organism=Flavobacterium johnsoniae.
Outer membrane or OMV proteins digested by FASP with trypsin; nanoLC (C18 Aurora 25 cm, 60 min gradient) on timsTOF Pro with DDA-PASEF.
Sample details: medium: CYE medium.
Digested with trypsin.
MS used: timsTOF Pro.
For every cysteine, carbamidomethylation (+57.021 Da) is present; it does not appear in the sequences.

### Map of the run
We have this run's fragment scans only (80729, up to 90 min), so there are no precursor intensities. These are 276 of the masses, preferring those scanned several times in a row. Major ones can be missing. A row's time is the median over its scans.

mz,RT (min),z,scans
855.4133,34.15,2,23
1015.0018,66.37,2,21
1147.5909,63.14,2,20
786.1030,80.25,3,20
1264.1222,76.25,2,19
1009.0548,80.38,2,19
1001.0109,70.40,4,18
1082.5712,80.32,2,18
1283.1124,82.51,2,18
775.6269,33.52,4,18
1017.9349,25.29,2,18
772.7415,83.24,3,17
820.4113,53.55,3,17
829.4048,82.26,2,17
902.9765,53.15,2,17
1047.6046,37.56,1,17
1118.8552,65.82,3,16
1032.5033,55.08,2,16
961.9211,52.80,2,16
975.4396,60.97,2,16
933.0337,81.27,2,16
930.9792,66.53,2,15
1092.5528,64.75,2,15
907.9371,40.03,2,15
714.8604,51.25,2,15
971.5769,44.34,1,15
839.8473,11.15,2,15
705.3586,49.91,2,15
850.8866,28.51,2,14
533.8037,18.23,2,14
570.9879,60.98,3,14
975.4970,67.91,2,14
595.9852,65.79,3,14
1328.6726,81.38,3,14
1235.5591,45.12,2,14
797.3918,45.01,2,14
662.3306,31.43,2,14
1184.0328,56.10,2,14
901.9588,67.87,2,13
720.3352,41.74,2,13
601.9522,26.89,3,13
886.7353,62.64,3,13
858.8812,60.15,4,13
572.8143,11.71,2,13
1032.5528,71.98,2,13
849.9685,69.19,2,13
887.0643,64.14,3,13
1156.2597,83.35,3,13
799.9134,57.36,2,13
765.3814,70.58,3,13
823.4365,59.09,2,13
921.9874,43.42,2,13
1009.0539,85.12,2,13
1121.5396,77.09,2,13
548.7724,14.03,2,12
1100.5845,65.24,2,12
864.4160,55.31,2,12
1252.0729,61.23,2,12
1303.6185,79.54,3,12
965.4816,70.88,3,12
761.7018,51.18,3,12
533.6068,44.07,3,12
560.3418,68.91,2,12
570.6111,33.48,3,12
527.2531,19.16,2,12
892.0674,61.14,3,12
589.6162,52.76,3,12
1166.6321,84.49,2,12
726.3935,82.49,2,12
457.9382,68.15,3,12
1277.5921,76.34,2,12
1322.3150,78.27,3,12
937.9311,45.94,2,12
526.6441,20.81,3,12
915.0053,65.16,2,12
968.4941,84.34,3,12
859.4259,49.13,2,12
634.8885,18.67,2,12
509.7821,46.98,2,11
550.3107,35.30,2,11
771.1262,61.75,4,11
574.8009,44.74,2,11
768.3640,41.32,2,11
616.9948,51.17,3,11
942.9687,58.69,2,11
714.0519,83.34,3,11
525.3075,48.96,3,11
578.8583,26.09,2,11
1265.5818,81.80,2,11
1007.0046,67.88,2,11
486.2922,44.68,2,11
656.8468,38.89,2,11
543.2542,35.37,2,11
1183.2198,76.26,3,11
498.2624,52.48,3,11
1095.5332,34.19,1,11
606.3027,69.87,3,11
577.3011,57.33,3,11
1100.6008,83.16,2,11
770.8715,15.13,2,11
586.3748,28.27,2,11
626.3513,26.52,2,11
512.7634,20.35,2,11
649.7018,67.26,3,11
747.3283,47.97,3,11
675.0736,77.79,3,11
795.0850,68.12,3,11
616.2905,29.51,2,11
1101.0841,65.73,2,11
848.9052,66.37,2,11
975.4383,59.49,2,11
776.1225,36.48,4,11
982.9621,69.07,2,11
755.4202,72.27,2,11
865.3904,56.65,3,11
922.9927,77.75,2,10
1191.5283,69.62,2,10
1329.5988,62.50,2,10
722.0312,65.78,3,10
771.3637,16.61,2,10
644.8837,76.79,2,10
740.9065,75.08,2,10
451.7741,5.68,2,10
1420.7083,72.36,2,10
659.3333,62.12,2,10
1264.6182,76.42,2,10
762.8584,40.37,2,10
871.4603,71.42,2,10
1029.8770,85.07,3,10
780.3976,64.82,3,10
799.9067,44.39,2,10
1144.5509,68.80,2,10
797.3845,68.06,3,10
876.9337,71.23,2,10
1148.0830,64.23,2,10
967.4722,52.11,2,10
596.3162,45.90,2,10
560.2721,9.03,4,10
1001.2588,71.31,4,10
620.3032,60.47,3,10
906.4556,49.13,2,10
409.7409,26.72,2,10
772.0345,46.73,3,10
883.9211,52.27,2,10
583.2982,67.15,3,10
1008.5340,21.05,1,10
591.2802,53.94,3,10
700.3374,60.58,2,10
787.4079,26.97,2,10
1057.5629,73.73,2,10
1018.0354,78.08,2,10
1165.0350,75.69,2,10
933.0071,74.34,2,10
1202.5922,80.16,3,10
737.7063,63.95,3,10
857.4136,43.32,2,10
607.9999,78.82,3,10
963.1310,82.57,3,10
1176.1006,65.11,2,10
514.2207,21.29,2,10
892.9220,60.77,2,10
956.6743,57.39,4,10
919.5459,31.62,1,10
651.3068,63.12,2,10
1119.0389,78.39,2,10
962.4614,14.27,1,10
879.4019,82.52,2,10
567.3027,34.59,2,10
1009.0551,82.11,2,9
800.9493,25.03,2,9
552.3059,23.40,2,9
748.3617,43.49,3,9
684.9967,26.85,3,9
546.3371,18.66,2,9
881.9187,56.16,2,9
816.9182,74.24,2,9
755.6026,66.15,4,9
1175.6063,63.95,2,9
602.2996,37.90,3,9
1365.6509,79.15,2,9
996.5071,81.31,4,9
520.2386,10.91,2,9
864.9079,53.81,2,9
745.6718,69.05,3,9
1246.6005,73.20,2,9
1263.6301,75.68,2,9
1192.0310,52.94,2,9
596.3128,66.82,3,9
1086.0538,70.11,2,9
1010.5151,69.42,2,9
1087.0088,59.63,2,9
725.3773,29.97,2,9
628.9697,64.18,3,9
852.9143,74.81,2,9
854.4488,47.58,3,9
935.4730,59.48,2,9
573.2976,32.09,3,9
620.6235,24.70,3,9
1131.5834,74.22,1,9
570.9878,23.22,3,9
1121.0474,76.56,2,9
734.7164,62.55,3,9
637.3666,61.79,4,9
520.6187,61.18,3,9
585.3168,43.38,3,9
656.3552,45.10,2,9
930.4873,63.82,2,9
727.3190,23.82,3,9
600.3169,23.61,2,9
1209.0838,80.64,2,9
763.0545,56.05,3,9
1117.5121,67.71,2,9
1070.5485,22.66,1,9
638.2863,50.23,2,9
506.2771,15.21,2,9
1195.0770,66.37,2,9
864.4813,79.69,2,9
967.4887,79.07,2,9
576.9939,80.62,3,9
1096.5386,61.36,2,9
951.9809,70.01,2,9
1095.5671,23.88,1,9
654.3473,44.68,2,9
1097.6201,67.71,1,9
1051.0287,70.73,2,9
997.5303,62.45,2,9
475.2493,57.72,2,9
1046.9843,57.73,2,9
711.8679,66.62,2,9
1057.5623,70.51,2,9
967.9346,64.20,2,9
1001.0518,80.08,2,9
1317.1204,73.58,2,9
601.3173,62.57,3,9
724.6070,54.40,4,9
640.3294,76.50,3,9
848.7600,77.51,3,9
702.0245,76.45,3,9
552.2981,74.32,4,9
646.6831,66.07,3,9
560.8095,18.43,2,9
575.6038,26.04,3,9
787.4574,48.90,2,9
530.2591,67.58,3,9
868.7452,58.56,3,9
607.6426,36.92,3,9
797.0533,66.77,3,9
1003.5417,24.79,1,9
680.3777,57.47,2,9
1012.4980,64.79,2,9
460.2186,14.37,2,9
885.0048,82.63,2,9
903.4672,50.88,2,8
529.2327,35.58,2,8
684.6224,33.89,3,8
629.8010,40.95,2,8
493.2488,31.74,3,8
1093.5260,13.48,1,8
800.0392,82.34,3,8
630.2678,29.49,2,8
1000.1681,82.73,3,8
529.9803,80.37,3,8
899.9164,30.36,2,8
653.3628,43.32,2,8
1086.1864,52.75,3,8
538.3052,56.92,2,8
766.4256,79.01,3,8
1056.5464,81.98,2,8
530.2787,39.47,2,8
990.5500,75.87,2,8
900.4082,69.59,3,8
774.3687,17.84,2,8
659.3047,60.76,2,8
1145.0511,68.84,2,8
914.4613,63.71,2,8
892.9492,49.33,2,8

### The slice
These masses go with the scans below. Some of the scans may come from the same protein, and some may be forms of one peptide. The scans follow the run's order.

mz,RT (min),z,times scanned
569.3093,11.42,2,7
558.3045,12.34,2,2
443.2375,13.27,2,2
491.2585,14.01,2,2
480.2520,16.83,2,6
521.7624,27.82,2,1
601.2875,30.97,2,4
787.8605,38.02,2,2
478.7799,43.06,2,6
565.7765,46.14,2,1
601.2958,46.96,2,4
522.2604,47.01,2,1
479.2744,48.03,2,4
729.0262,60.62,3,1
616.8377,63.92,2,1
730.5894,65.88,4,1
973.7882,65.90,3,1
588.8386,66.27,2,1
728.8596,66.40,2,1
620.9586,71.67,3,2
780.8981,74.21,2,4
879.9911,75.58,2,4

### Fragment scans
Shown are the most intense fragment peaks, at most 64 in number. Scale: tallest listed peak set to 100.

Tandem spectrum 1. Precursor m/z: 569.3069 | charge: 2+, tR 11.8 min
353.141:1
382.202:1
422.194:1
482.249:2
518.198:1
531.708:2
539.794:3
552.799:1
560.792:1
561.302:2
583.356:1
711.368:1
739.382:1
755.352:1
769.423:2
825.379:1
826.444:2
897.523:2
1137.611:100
Match: RLELAGEGHR
Match confidence: probable
Runners-up: none in contention
Protein: Starch-binding associating with outer membrane (SAMN05444388_101373, A0A1M5GES7)
Assignments: {"739.382": "y7+", "583.356": "b5+", "769.423": "b7+", "826.444": "b8+", "482.249": "b9++", "382.202": "b3-NH3+", "560.792": "parent-NH3++", "1137.611": "parent+"}

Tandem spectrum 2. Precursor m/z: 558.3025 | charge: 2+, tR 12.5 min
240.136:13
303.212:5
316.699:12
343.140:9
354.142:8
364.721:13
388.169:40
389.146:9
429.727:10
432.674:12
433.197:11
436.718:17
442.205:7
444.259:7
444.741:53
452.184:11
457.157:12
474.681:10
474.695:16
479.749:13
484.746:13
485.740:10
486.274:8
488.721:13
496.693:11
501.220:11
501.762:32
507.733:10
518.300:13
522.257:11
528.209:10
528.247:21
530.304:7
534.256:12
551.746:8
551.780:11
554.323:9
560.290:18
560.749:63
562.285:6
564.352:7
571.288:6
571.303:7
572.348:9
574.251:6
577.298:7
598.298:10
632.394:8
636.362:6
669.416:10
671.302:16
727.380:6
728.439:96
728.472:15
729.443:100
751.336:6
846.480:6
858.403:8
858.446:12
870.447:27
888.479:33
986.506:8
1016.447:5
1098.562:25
Match: INCPLSQKR
Match confidence: secure
Runners-up: none in contention
Protein: Large ribosomal subunit protein uL30 (rpmD, A5FN03)
Assignments: {"303.212": "y2+", "518.300": "y4+", "728.439": "y6+", "364.721": "y6++", "888.479": "y7+", "444.741": "y7++", "501.762": "y8++", "388.169": "b3+", "598.298": "b5+", "870.447": "y7-H2O+"}

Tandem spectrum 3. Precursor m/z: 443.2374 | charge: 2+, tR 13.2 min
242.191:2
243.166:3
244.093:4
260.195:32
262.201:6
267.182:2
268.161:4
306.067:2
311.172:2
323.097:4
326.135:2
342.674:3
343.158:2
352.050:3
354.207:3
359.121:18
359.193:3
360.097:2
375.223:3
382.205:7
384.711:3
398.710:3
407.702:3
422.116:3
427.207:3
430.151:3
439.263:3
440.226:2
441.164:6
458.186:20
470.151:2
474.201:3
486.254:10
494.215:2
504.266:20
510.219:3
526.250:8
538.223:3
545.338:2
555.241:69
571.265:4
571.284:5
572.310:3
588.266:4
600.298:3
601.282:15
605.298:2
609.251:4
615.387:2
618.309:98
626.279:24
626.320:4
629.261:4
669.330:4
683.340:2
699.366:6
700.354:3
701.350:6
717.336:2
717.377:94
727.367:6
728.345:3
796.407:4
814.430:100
Match: APVNEDIK
Match confidence: secure
Runners-up: none in contention
Protein: Starch-binding associating with outer membrane (SAMN05444388_101373, A0A1M5GES7)
Assignments: {"260.195": "y2+", "375.223": "y3+", "504.266": "y4+", "618.309": "y5+", "717.377": "y6+", "359.193": "y6++", "814.430": "y7+", "268.161": "b3+", "382.205": "b4+", "626.279": "b6+", "486.254": "y4-H2O+", "600.298": "y5-H2O+", "601.282": "y5-NH3+", "699.366": "y6-H2O+", "700.354": "y6-NH3+", "398.710": "y7-H2O++", "609.251": "b6-NH3+", "244.093": "int(NE)", "311.172": "int(PVN)", "343.158": "int(VNE)", "359.121": "int(NED)", "458.186": "int(VNED)", "555.241": "int(PVNED)"}

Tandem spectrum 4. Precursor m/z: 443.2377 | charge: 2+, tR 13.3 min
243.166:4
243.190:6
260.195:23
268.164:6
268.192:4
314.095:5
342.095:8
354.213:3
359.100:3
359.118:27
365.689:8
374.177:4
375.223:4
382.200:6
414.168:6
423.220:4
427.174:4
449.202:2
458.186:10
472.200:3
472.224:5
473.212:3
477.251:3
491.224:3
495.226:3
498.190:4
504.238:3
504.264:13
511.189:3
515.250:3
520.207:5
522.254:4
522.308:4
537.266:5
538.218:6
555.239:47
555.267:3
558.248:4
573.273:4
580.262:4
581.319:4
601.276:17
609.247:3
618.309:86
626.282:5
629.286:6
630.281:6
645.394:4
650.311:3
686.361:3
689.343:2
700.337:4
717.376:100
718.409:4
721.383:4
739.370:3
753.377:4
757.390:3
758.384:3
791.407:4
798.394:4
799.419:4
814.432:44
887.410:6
Same precursor as scan 3 and at about the same time. Shared peaks include scan 3's b3+, b6+, y2+, y3+, y4+, y5+, y6+ and y7+.
Match: APVNEDIK
Match confidence: secure
Runners-up: none in contention
Protein: Starch-binding associating with outer membrane (SAMN05444388_101373, A0A1M5GES7)
Assignments: {"260.195": "y2+", "375.223": "y3+", "504.264": "y4+", "618.309": "y5+", "717.376": "y6+", "814.432": "y7+", "268.164": "b3+", "626.282": "b6+", "739.370": "b7+", "243.166": "y2-NH3+", "601.276": "y5-NH3+", "700.337": "y6-NH3+", "609.247": "b6-NH3+", "359.118": "int(NED)", "458.186": "int(VNED)", "472.200": "int(NEDI)", "555.239": "int(PVNED)"}

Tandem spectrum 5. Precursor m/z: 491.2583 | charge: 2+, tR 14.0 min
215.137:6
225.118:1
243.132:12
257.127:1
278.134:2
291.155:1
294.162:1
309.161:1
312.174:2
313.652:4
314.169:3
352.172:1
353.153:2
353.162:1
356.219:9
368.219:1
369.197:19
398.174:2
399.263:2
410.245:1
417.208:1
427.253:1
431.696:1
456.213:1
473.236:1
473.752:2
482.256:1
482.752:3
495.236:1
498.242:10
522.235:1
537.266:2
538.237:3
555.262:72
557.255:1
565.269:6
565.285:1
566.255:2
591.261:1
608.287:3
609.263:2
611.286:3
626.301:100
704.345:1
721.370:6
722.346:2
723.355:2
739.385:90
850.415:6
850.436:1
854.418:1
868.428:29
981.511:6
Match: LELAGEGHR
Match confidence: secure
Runners-up: none in contention
Protein: Starch-binding associating with outer membrane (SAMN05444388_101373, A0A1M5GES7)
Assignments: {"312.174": "y2+", "369.197": "y3+", "498.242": "y4+", "555.262": "y5+", "278.134": "y5++", "626.301": "y6+", "313.652": "y6++", "739.385": "y7+", "868.428": "y8+", "243.132": "b2+", "356.219": "b3+", "427.253": "b4+", "352.172": "y3-NH3+", "538.237": "y5-NH3+", "608.287": "y6-H2O+", "609.263": "y6-NH3+", "721.370": "y7-H2O+", "722.346": "y7-NH3+", "850.415": "y8-H2O+", "215.137": "a2+", "482.256": "parent-H2O++", "482.752": "parent-NH3++", "981.511": "parent+", "314.169": "int(ELA)"}

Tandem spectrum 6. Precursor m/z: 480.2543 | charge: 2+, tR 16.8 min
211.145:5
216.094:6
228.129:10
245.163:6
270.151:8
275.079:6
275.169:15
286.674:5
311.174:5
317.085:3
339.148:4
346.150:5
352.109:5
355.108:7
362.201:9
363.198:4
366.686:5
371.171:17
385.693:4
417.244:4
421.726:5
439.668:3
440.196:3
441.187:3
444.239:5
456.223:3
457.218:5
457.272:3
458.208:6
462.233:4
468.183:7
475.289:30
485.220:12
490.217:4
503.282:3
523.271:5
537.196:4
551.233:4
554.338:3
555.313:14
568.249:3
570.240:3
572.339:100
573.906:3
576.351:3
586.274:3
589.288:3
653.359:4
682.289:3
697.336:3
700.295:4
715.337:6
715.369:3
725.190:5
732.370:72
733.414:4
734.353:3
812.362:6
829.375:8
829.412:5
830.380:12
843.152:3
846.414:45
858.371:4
Compared with scan 2, this peptide measures about 156.10 Da lighter. Shifted by that mass, divided by the ion's charge: that scan's y4+ to 362.201 (y3+ here), y6+ to 572.339 (y5+ here), y6++ to 286.674 (y5++ here), y7+ to 732.370 (y6+ here), y7++ to 366.686 (y6++ here).
Match: INCPLSQK
Match confidence: secure
Runners-up: none in contention
Protein: Large ribosomal subunit protein uL30 (rpmD, A5FN03)
Assignments: {"275.169": "y2+", "362.201": "y3+", "475.289": "y4+", "572.339": "y5+", "286.674": "y5++", "732.370": "y6+", "366.686": "y6++", "846.414": "y7+", "485.220": "b4+", "457.272": "y4-H2O+", "554.338": "y5-H2O+", "555.313": "y5-NH3+", "715.337": "y6-NH3+", "829.375": "y7-NH3+", "468.183": "b4-NH3+", "211.145": "int(PL)", "275.079": "int(NC)", "458.208": "int(CPLS)"}

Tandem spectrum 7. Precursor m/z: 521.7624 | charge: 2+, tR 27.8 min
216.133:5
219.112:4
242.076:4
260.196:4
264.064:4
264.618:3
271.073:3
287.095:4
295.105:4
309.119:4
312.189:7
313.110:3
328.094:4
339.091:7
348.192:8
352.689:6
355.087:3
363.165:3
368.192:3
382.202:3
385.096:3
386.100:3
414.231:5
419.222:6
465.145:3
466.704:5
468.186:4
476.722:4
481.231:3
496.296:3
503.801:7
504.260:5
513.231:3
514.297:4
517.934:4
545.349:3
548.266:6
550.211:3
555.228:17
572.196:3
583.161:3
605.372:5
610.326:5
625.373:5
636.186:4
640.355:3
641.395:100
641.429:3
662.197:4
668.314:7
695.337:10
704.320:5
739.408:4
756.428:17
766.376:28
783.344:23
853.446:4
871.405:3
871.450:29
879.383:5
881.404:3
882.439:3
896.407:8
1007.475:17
Match: GNDDPNGLLK
Match confidence: secure
Runners-up: none in contention
Protein: Starch-binding associating with outer membrane (SAMN05444388_101373, A0A1M5GES7)
Assignments: {"260.196": "y2+", "641.395": "y6+", "756.428": "y7+", "871.450": "y8+", "287.095": "b3+", "896.407": "b9+", "853.446": "y8-H2O+", "385.096": "b4-NH3+", "879.383": "b9-NH3+"}

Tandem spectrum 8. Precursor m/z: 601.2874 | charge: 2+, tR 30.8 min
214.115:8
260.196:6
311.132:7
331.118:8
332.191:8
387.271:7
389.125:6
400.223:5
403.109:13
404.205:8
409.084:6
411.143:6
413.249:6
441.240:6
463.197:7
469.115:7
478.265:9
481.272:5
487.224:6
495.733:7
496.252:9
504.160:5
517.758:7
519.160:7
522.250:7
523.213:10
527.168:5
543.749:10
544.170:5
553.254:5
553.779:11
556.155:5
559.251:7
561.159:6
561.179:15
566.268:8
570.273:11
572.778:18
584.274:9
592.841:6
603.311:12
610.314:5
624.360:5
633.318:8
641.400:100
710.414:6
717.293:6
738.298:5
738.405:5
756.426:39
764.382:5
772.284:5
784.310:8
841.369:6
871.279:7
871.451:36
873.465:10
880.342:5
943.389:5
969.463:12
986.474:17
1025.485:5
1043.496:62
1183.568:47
Against scan 7, this peptide measures about 159.05 Da heavier. Shared peaks include scan 7's y2+, y6+, y7+ and y8+.
Match: GTGN(deam)DDPNGLLK
Match confidence: secure
Runners-up: none in contention
Protein: Starch-binding associating with outer membrane (SAMN05444388_101373, A0A1M5GES7)
Assignments: {"260.196": "y2+", "641.400": "y6+", "756.426": "y7+", "871.451": "y8+", "986.474": "y9+", "1043.496": "y10+", "522.250": "y10++", "572.778": "y11++", "331.118": "b4+", "561.179": "b6+", "772.284": "b8+", "624.360": "y6-NH3+", "738.405": "y7-H2O+", "969.463": "y9-NH3+", "1025.485": "y10-H2O+", "403.109": "int(GN(deam)DD)"}

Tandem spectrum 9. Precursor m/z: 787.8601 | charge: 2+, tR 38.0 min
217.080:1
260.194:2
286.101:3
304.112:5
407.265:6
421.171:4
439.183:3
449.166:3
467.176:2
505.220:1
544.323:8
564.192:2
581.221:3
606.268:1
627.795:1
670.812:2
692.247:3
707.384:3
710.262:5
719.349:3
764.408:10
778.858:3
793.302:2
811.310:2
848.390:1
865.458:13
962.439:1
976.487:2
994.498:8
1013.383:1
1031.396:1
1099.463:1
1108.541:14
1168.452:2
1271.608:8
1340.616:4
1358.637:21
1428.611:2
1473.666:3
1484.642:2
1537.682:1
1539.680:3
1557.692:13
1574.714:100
Match: TDSYNETGYHFIK
Match confidence: secure
Runners-up: none in contention
Protein: Starch-binding associating with outer membrane (SAMN05444388_101373, A0A1M5GES7)
Assignments: {"260.194": "y2+", "407.265": "y3+", "544.323": "y4+", "707.384": "y5+", "764.408": "y6+", "865.458": "y7+", "994.498": "y8+", "1108.541": "y9+", "1271.608": "y10+", "1358.637": "y11+", "1473.666": "y12+", "217.080": "b2+", "304.112": "b3+", "467.176": "b4+", "581.221": "b5+", "710.262": "b6+", "811.310": "b7+", "1031.396": "b9+", "1168.452": "b10+", "1428.611": "b12+", "976.487": "y8-H2O+", "627.795": "y10-NH3++", "1340.616": "y11-H2O+", "670.812": "y11-H2O++", "286.101": "b3-H2O+", "449.166": "b4-H2O+", "564.192": "b5-NH3+", "692.247": "b6-H2O+", "793.302": "b7-H2O+", "1013.383": "b9-H2O+", "439.183": "a4+", "778.858": "parent-H2O++", "1574.714": "parent+", "505.220": "int(GYHF)"}

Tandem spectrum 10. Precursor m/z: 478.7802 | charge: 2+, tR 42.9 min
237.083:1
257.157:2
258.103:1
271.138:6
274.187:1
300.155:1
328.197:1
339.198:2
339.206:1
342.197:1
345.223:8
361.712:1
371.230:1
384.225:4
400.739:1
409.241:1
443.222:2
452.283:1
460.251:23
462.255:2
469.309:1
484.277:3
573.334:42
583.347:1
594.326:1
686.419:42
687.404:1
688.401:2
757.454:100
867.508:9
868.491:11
Match: AQALLDAVR
Match confidence: secure
Runners-up: none in contention
Protein: Starch-binding associating with outer membrane (SAMN05444388_101373, A0A1M5GES7)
Assignments: {"274.187": "y2+", "345.223": "y3+", "460.251": "y4+", "573.334": "y5+", "686.419": "y6+", "757.454": "y7+", "271.138": "b3+", "384.225": "b4+", "257.157": "y2-NH3+", "328.197": "y3-NH3+", "443.222": "y4-NH3+", "867.508": "y8-H2O+", "868.491": "y8-NH3+", "594.326": "b6-H2O+", "300.155": "int(LDA)"}

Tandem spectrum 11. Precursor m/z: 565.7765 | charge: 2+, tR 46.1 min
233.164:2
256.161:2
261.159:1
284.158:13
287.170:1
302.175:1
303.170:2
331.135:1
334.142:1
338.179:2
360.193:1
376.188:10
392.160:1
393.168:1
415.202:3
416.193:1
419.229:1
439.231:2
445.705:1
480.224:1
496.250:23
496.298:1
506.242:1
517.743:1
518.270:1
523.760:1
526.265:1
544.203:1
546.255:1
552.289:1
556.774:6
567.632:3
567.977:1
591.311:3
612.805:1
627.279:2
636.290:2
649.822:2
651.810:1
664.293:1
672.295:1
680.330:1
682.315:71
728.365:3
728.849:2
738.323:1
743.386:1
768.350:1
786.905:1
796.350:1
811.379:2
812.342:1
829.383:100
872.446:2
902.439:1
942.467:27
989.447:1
Match: STIFDAGTYR
Match confidence: secure
Runners-up: none in contention
Protein: Starch-binding associating with outer membrane (SAMN05444388_101373, A0A1M5GES7)
Assignments: {"338.179": "y2+", "439.231": "y3+", "496.250": "y4+", "682.315": "y6+", "829.383": "y7+", "415.202": "y7++", "942.467": "y8+", "302.175": "b3+", "811.379": "y7-H2O+", "284.158": "b3-H2O+", "546.255": "b5-H2O+", "556.774": "parent-H2O++", "233.164": "int(IF-CO)", "261.159": "int(IF)", "334.142": "int(FDA)", "376.188": "int(IFD)"}

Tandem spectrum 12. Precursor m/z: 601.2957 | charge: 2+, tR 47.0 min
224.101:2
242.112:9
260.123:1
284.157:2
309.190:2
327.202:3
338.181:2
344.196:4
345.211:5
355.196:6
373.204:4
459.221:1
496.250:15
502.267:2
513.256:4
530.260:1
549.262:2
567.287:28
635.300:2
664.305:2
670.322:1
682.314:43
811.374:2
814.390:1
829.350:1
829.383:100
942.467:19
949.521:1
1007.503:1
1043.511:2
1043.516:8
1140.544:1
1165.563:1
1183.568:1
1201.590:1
Compared with scan 11, this peptide measures about 71.04 Da heavier. The peaks in common include scan 11's y2+, y4+, y6+, y7+ and y8+. Shifted by that mass: that scan's b3+ to 373.204 (b4+ here).
Match: ASTIFDAGTYR
Match confidence: secure
Runners-up: none in contention
Protein: Starch-binding associating with outer membrane (SAMN05444388_101373, A0A1M5GES7)
Assignments: {"338.181": "y2+", "496.250": "y4+", "567.287": "y5+", "682.314": "y6+", "829.383": "y7+", "942.467": "y8+", "1043.516": "y9+", "260.123": "b3+", "373.204": "b4+", "635.300": "b6+", "664.305": "y6-H2O+", "811.374": "y7-H2O+", "513.256": "y9-H2O++", "242.112": "b3-H2O+", "355.196": "b4-H2O+", "502.267": "b5-H2O+", "345.211": "a4+", "1201.590": "parent+"}

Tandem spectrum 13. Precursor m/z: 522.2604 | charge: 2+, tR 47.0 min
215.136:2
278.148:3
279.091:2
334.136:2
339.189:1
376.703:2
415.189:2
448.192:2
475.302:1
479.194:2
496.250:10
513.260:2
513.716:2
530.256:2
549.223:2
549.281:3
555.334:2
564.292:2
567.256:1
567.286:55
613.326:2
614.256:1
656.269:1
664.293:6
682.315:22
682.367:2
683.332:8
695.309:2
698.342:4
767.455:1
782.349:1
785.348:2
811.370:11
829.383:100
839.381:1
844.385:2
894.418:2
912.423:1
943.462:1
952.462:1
Relative to scan 11, this peptide measures about 87.03 Da lighter. Shared peaks include that scan's y4+, y6+ and y7+. Shifted by that mass: scan 11's b3+ to 215.136 (b2+ here).
Match: TIFDAGTYR
Match confidence: secure
Runners-up: none in contention
Protein: Starch-binding associating with outer membrane (SAMN05444388_101373, A0A1M5GES7)
Assignments: {"496.250": "y4+", "567.286": "y5+", "682.315": "y6+", "829.383": "y7+", "415.189": "y7++", "215.136": "b2+", "549.281": "y5-H2O+", "664.293": "y6-H2O+", "811.370": "y7-H2O+", "530.256": "b5-H2O+", "513.260": "parent-H2O++", "334.136": "int(FDA)"}

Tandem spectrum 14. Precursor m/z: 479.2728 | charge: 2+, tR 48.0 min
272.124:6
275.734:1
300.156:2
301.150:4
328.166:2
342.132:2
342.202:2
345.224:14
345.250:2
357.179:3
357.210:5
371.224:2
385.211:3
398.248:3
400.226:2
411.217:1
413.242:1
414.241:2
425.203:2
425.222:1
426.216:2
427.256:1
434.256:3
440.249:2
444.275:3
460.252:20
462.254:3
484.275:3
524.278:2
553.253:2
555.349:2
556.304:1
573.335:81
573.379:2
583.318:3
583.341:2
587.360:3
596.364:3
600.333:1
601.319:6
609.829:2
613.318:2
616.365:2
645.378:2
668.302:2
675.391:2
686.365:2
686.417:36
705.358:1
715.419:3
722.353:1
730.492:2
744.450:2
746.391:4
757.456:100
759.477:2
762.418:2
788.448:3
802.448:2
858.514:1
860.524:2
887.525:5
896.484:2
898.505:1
Relative to scan 10, the neutral mass is about 0.99 Da heavier. Recurring here: that scan's y3+, y4+, y5+, y6+ and y7+. Shifted by that mass: that scan's b3+ to 272.124, b4+ to 385.211.
Match: AQ(deam)ALLDAVR
Match confidence: secure
Runners-up: none in contention
Protein: Starch-binding associating with outer membrane (SAMN05444388_101373, A0A1M5GES7)
Assignments: {"345.224": "y3+", "460.252": "y4+", "573.335": "y5+", "686.417": "y6+", "757.456": "y7+", "272.124": "b3+", "385.211": "b4+", "613.318": "b6+", "556.304": "y5-NH3+", "300.156": "int(LDA)", "342.202": "int(LLD)", "413.242": "int(ALLD)", "427.256": "int(Q(deam)ALL)"}

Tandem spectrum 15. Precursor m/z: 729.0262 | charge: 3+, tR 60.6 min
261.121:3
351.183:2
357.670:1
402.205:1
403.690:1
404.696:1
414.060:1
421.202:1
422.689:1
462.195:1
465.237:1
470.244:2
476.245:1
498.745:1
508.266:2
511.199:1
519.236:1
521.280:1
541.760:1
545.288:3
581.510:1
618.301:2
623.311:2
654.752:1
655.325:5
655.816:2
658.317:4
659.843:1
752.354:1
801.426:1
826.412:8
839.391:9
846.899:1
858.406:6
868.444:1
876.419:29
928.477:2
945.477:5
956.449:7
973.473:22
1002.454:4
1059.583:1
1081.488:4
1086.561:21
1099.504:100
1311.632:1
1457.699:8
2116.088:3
Match: TANKNEAFPIPYSEFNNTK
Match confidence: secure
Runners-up: none in contention
Protein: Starch-binding associating with outer membrane (SAMN05444388_101373, A0A1M5GES7)
Assignments: {"476.245": "y4+", "623.311": "y5+", "752.354": "y6+", "839.391": "y7+", "1002.454": "y8+", "1099.504": "y9+", "655.325": "y11++", "658.317": "b6+", "876.419": "b8+", "973.473": "b9+", "1086.561": "b10+", "1081.488": "y9-H2O+", "858.406": "b8-H2O+", "956.449": "b9-NH3+", "846.899": "b15-NH3++", "945.477": "a9+", "462.195": "int(NEAF)"}

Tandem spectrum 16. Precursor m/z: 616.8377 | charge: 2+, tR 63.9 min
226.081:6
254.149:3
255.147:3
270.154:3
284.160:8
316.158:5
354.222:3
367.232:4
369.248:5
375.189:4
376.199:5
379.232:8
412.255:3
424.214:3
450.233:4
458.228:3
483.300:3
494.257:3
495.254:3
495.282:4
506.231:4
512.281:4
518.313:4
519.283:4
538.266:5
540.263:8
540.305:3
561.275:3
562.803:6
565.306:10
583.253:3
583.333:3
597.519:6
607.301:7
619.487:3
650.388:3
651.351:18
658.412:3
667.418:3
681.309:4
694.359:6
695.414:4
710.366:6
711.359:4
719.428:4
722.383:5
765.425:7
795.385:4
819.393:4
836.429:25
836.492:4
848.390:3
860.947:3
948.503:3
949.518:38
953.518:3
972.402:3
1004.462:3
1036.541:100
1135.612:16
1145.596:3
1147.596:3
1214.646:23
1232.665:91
Match: PVSLNAIYAER
Match confidence: secure
Runners-up: none in contention
Protein: Starch-binding associating with outer membrane (SAMN05444388_101373, A0A1M5GES7)
Assignments: {"538.266": "y4+", "651.351": "y5+", "722.383": "y6+", "836.429": "y7+", "949.518": "y8+", "1036.541": "y9+", "1135.612": "y10+", "284.160": "b3+", "695.414": "b7+", "819.393": "y7-NH3+", "379.232": "b4-H2O+", "494.257": "b5-NH3+", "565.306": "b6-NH3+", "667.418": "a7+", "1232.665": "parent+", "412.255": "int(LNAI)"}

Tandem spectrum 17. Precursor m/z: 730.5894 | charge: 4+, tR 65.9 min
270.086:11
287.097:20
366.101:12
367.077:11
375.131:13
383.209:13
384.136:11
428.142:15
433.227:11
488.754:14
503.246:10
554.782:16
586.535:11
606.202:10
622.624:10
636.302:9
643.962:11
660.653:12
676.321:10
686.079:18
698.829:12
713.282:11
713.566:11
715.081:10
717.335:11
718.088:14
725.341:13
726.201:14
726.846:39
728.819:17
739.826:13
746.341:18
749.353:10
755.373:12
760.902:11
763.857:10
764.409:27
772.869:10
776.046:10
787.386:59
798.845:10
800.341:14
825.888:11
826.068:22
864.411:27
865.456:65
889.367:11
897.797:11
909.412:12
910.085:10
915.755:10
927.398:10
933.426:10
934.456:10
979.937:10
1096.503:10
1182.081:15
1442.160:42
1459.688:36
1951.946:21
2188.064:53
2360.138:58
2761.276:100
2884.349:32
Match: GTGNDDPNGLLKYTDSYNETGYHFIK
Match confidence: probable
Runners-up: none in contention
Protein: Starch-binding associating with outer membrane (SAMN05444388_101373, A0A1M5GES7)
Assignments: {"764.409": "y6+", "865.456": "y7+", "433.227": "y7++", "554.782": "y9++", "636.302": "y10++", "933.426": "y15++", "622.624": "y15+++", "2360.138": "y20+", "787.386": "y20+++", "2761.276": "y24+", "488.754": "y8-H2O++", "728.819": "y12-NH3++", "428.142": "b5-NH3+", "287.097": "int(GND)"}

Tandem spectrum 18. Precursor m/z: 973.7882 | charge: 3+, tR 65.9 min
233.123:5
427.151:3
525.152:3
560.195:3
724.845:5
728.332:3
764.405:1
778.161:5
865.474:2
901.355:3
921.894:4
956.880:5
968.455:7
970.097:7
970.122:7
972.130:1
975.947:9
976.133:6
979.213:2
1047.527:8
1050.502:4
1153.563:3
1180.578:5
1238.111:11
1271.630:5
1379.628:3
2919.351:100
Relative to scan 9, this peptide measures about 1344.64 Da heavier. Shared peaks include that scan's y6+, y7+ and y10+.
Match: GTGNDDPNGLLKYTDSYNETGYHFIK
Match confidence: uncertain
Runners-up: none in contention
Protein: Starch-binding associating with outer membrane (SAMN05444388_101373, A0A1M5GES7), if the peptide is right
Assignments: {"764.405": "y6+", "865.474": "y7+", "1271.630": "y10+", "1180.578": "y20++", "1238.111": "y21++", "560.195": "b6+", "728.332": "y12-H2O++", "427.151": "b5-H2O+", "2919.351": "parent+"}

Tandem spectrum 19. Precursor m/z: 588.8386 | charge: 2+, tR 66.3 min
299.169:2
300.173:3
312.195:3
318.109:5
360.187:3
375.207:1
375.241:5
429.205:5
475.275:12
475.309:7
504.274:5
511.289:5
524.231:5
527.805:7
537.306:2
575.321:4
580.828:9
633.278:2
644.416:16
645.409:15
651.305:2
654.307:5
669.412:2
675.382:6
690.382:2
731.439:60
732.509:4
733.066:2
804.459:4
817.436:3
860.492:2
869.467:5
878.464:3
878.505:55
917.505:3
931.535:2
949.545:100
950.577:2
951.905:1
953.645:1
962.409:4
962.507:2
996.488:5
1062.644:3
Match: NIAFSGLVVTR
Match confidence: secure
Runners-up: none in contention
Protein: Candidate alpha-glycosyltransferase Glycosyltransferase family 4 (Fjoh_0292, A5FN98)
Assignments: {"375.241": "y3+", "644.416": "y6+", "731.439": "y7+", "878.505": "y8+", "949.545": "y9+", "475.275": "y9++", "1062.644": "y10+", "299.169": "b3+", "860.492": "y8-H2O+", "931.535": "y9-H2O+", "429.205": "b4-NH3+"}

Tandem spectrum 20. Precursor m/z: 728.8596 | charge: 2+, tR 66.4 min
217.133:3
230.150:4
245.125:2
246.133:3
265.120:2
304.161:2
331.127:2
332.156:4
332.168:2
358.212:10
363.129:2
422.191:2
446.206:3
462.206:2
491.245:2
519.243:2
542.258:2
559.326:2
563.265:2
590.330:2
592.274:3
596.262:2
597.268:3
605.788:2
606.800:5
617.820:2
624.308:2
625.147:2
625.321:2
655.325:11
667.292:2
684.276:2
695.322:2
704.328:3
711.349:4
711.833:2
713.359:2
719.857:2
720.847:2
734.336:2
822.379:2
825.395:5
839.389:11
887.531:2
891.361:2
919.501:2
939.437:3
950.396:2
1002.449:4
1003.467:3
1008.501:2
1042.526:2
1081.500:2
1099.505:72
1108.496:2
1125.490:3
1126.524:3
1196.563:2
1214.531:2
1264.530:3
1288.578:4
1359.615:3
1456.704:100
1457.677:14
Compared with scan 15, this peptide measures about 728.35 Da lighter. Recurring here: that scan's y7+, y8+, y9+ and y11++. Moved by the same mass: that scan's b9+ to 245.125 (b2+ here), b10+ to 358.212 (b3+ here).
Match: FPIPYSEFNNTK
Match confidence: probable
Runners-up: none in contention
Protein: Starch-binding associating with outer membrane (SAMN05444388_101373, A0A1M5GES7)
Assignments: {"839.389": "y7+", "1002.449": "y8+", "1099.505": "y9+", "606.800": "y10++", "655.325": "y11++", "245.125": "b2+", "358.212": "b3+", "230.150": "y2-H2O+", "1081.500": "y9-H2O+", "217.133": "a2+", "719.857": "parent-H2O++", "1456.704": "parent+"}

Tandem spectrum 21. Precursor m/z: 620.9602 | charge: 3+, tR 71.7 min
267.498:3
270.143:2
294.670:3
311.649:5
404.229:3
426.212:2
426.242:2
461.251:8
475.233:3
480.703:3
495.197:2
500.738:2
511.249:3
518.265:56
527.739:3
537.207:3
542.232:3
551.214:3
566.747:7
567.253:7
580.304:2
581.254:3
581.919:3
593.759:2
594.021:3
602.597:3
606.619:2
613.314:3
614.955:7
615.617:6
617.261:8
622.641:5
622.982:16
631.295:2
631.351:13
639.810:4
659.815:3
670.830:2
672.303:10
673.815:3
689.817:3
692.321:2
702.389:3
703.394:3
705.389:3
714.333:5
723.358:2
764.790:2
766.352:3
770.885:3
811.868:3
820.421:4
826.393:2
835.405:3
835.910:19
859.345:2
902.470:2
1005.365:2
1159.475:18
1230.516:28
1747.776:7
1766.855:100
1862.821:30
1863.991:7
Match: LADTYLMEAEALGGTGAR and a sodium ion in place of a proton (+21.982 Da), position not fixed by the fragments
Match confidence: uncertain
Runners-up: none in contention
Protein: Starch-binding associating with outer membrane (SAMN05444388_101373, A0A1M5GES7), if the peptide is right
Assignments: {"404.229": "y4+", "461.251": "y5+", "518.265": "y6+", "631.351": "y7+", "702.389": "y8+", "902.470": "y10+", "1747.776": "y17+", "1159.475": "b10+", "1230.516": "b11+", "614.955": "parent-H2O+++"}

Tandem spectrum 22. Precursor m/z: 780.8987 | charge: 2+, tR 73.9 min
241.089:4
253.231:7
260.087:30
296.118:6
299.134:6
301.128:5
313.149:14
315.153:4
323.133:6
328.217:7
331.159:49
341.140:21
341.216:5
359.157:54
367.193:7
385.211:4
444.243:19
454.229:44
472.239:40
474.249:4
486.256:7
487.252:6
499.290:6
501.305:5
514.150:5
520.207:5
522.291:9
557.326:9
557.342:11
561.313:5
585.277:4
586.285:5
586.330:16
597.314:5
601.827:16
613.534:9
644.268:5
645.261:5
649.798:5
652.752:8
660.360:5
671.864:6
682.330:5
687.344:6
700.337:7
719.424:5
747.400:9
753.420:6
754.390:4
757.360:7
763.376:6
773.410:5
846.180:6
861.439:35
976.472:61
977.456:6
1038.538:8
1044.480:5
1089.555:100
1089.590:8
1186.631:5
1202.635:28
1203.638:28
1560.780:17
Match: IVQMIDSLEAGGAEK
Match confidence: uncertain
Runners-up: none in contention
Protein: Candidate alpha-glycosyltransferase Glycosyltransferase family 4 (Fjoh_0292, A5FN98), if the peptide is right
Assignments: {"331.159": "y7++", "861.439": "y9+", "976.472": "y10+", "1089.555": "y11+", "341.216": "b3+", "757.360": "y8-NH3+"}

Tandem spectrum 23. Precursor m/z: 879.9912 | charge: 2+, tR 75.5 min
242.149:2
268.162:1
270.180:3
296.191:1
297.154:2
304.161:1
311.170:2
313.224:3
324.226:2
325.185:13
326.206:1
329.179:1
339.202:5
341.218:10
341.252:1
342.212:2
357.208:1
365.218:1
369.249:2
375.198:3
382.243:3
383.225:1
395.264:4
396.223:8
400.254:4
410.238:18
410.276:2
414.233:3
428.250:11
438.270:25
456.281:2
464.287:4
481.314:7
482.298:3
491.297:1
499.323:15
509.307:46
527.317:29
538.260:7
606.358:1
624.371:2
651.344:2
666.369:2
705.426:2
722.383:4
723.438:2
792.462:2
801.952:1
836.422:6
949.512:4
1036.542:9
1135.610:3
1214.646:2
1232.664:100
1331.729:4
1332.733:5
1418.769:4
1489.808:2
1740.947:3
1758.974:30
Against scan 16, the neutral mass is about 526.31 Da heavier. The peaks in common include that scan's y4+, y5+, y6+, y7+, y8+, y9+ and y10+.
Match: VGLASVPVSLNAIYAER
Match confidence: secure
Runners-up: none in contention
Protein: Starch-binding associating with outer membrane (SAMN05444388_101373, A0A1M5GES7)
Assignments: {"304.161": "y2+", "375.198": "y3+", "538.260": "y4+", "651.344": "y5+", "722.383": "y6+", "836.422": "y7+", "949.512": "y8+", "1036.542": "y9+", "1135.610": "y10+", "1232.664": "y11+", "1331.729": "y12+", "666.369": "y12++", "1418.769": "y13+", "1489.808": "y14+", "801.952": "y15++", "270.180": "b3+", "341.218": "b4+", "428.250": "b5+", "527.317": "b6+", "624.371": "b7+", "723.438": "b8+", "1214.646": "y11-H2O+", "410.238": "b5-H2O+", "509.307": "b6-H2O+", "606.358": "b7-H2O+", "705.426": "b8-H2O+", "792.462": "b9-H2O+", "313.224": "a4+", "400.254": "a5+", "499.323": "a6+", "1758.974": "parent+", "242.149": "int(GLA)", "329.179": "int(GLAS)", "414.233": "int(VSLN)", "1332.733": "y12+ isotope"}

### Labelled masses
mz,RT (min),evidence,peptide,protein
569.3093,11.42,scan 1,RLELAGEGHR,Starch-binding associating with outer membrane (A0A1M5GES7)
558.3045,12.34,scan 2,INCPLSQKR,rpmD
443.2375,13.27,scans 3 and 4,APVNEDIK,Starch-binding associating with outer membrane (A0A1M5GES7)
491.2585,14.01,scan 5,LELAGEGHR,Starch-binding associating with outer membrane (A0A1M5GES7)
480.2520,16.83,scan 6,INCPLSQK,rpmD
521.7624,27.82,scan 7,GNDDPNGLLK,Starch-binding associating with outer membrane (A0A1M5GES7)
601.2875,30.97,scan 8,GTGN(deam)DDPNGLLK,Starch-binding associating with outer membrane (A0A1M5GES7)
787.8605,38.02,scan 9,TDSYNETGYHFIK,Starch-binding associating with outer membrane (A0A1M5GES7)
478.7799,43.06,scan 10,AQALLDAVR,Starch-binding associating with outer membrane (A0A1M5GES7)
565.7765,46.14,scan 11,STIFDAGTYR,Starch-binding associating with outer membrane (A0A1M5GES7)
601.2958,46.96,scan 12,ASTIFDAGTYR,Starch-binding associating with outer membrane (A0A1M5GES7)
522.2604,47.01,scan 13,TIFDAGTYR,Starch-binding associating with outer membrane (A0A1M5GES7)
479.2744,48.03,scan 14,AQ(deam)ALLDAVR,Starch-binding associating with outer membrane (A0A1M5GES7)
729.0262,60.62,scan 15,TANKNEAFPIPYSEFNNTK,Starch-binding associating with outer membrane (A0A1M5GES7)
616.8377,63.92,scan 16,PVSLNAIYAER,Starch-binding associating with outer membrane (A0A1M5GES7)
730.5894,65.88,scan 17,GTGNDDPNGLLKYTDSYNETGYHFIK,Starch-binding associating with outer membrane (A0A1M5GES7)
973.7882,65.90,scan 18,GTGNDDPNGLLKYTDSYNETGYHFIK (uncertain),"Starch-binding associating with outer membrane (A0A1M5GES7), if the peptide is right"
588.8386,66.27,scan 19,NIAFSGLVVTR,Candidate alpha-glycosyltransferase Glycosyltransferase family 4 (A5FN98)
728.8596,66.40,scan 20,FPIPYSEFNNTK,Starch-binding associating with outer membrane (A0A1M5GES7)
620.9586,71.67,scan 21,LADTYLMEAEALGGTGAR with a sodium ion in place of a proton (+21.982 Da); the site is not settled (only a guess),"Starch-binding associating with outer membrane (A0A1M5GES7), if the peptide is right"
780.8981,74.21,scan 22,IVQMIDSLEAGGAEK (uncertain),"Candidate alpha-glycosyltransferase Glycosyltransferase family 4 (A5FN98), if the peptide is right"
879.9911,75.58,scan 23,VGLASVPVSLNAIYAER,Starch-binding associating with outer membrane (A0A1M5GES7)

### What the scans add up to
- Scans 1, 3, 4, 5, 7, 8, 9, 10, 11, 12, 13, 14, 15, 16, 17, 20 and 23: 15 peptides of Starch-binding associating with outer membrane (SAMN05444388_101373, A0A1M5GES7). These scans cover residues 349-385, 387-394, 429-437, 440-466 and 486-504 of its 511 residues. Scans 18 and 21 may belong here too.
- Scans 2 and 6: 2 peptides of Large ribosomal subunit protein uL30 (rpmD, A5FN03). These scans cover residues 13-21 of its 60 residues.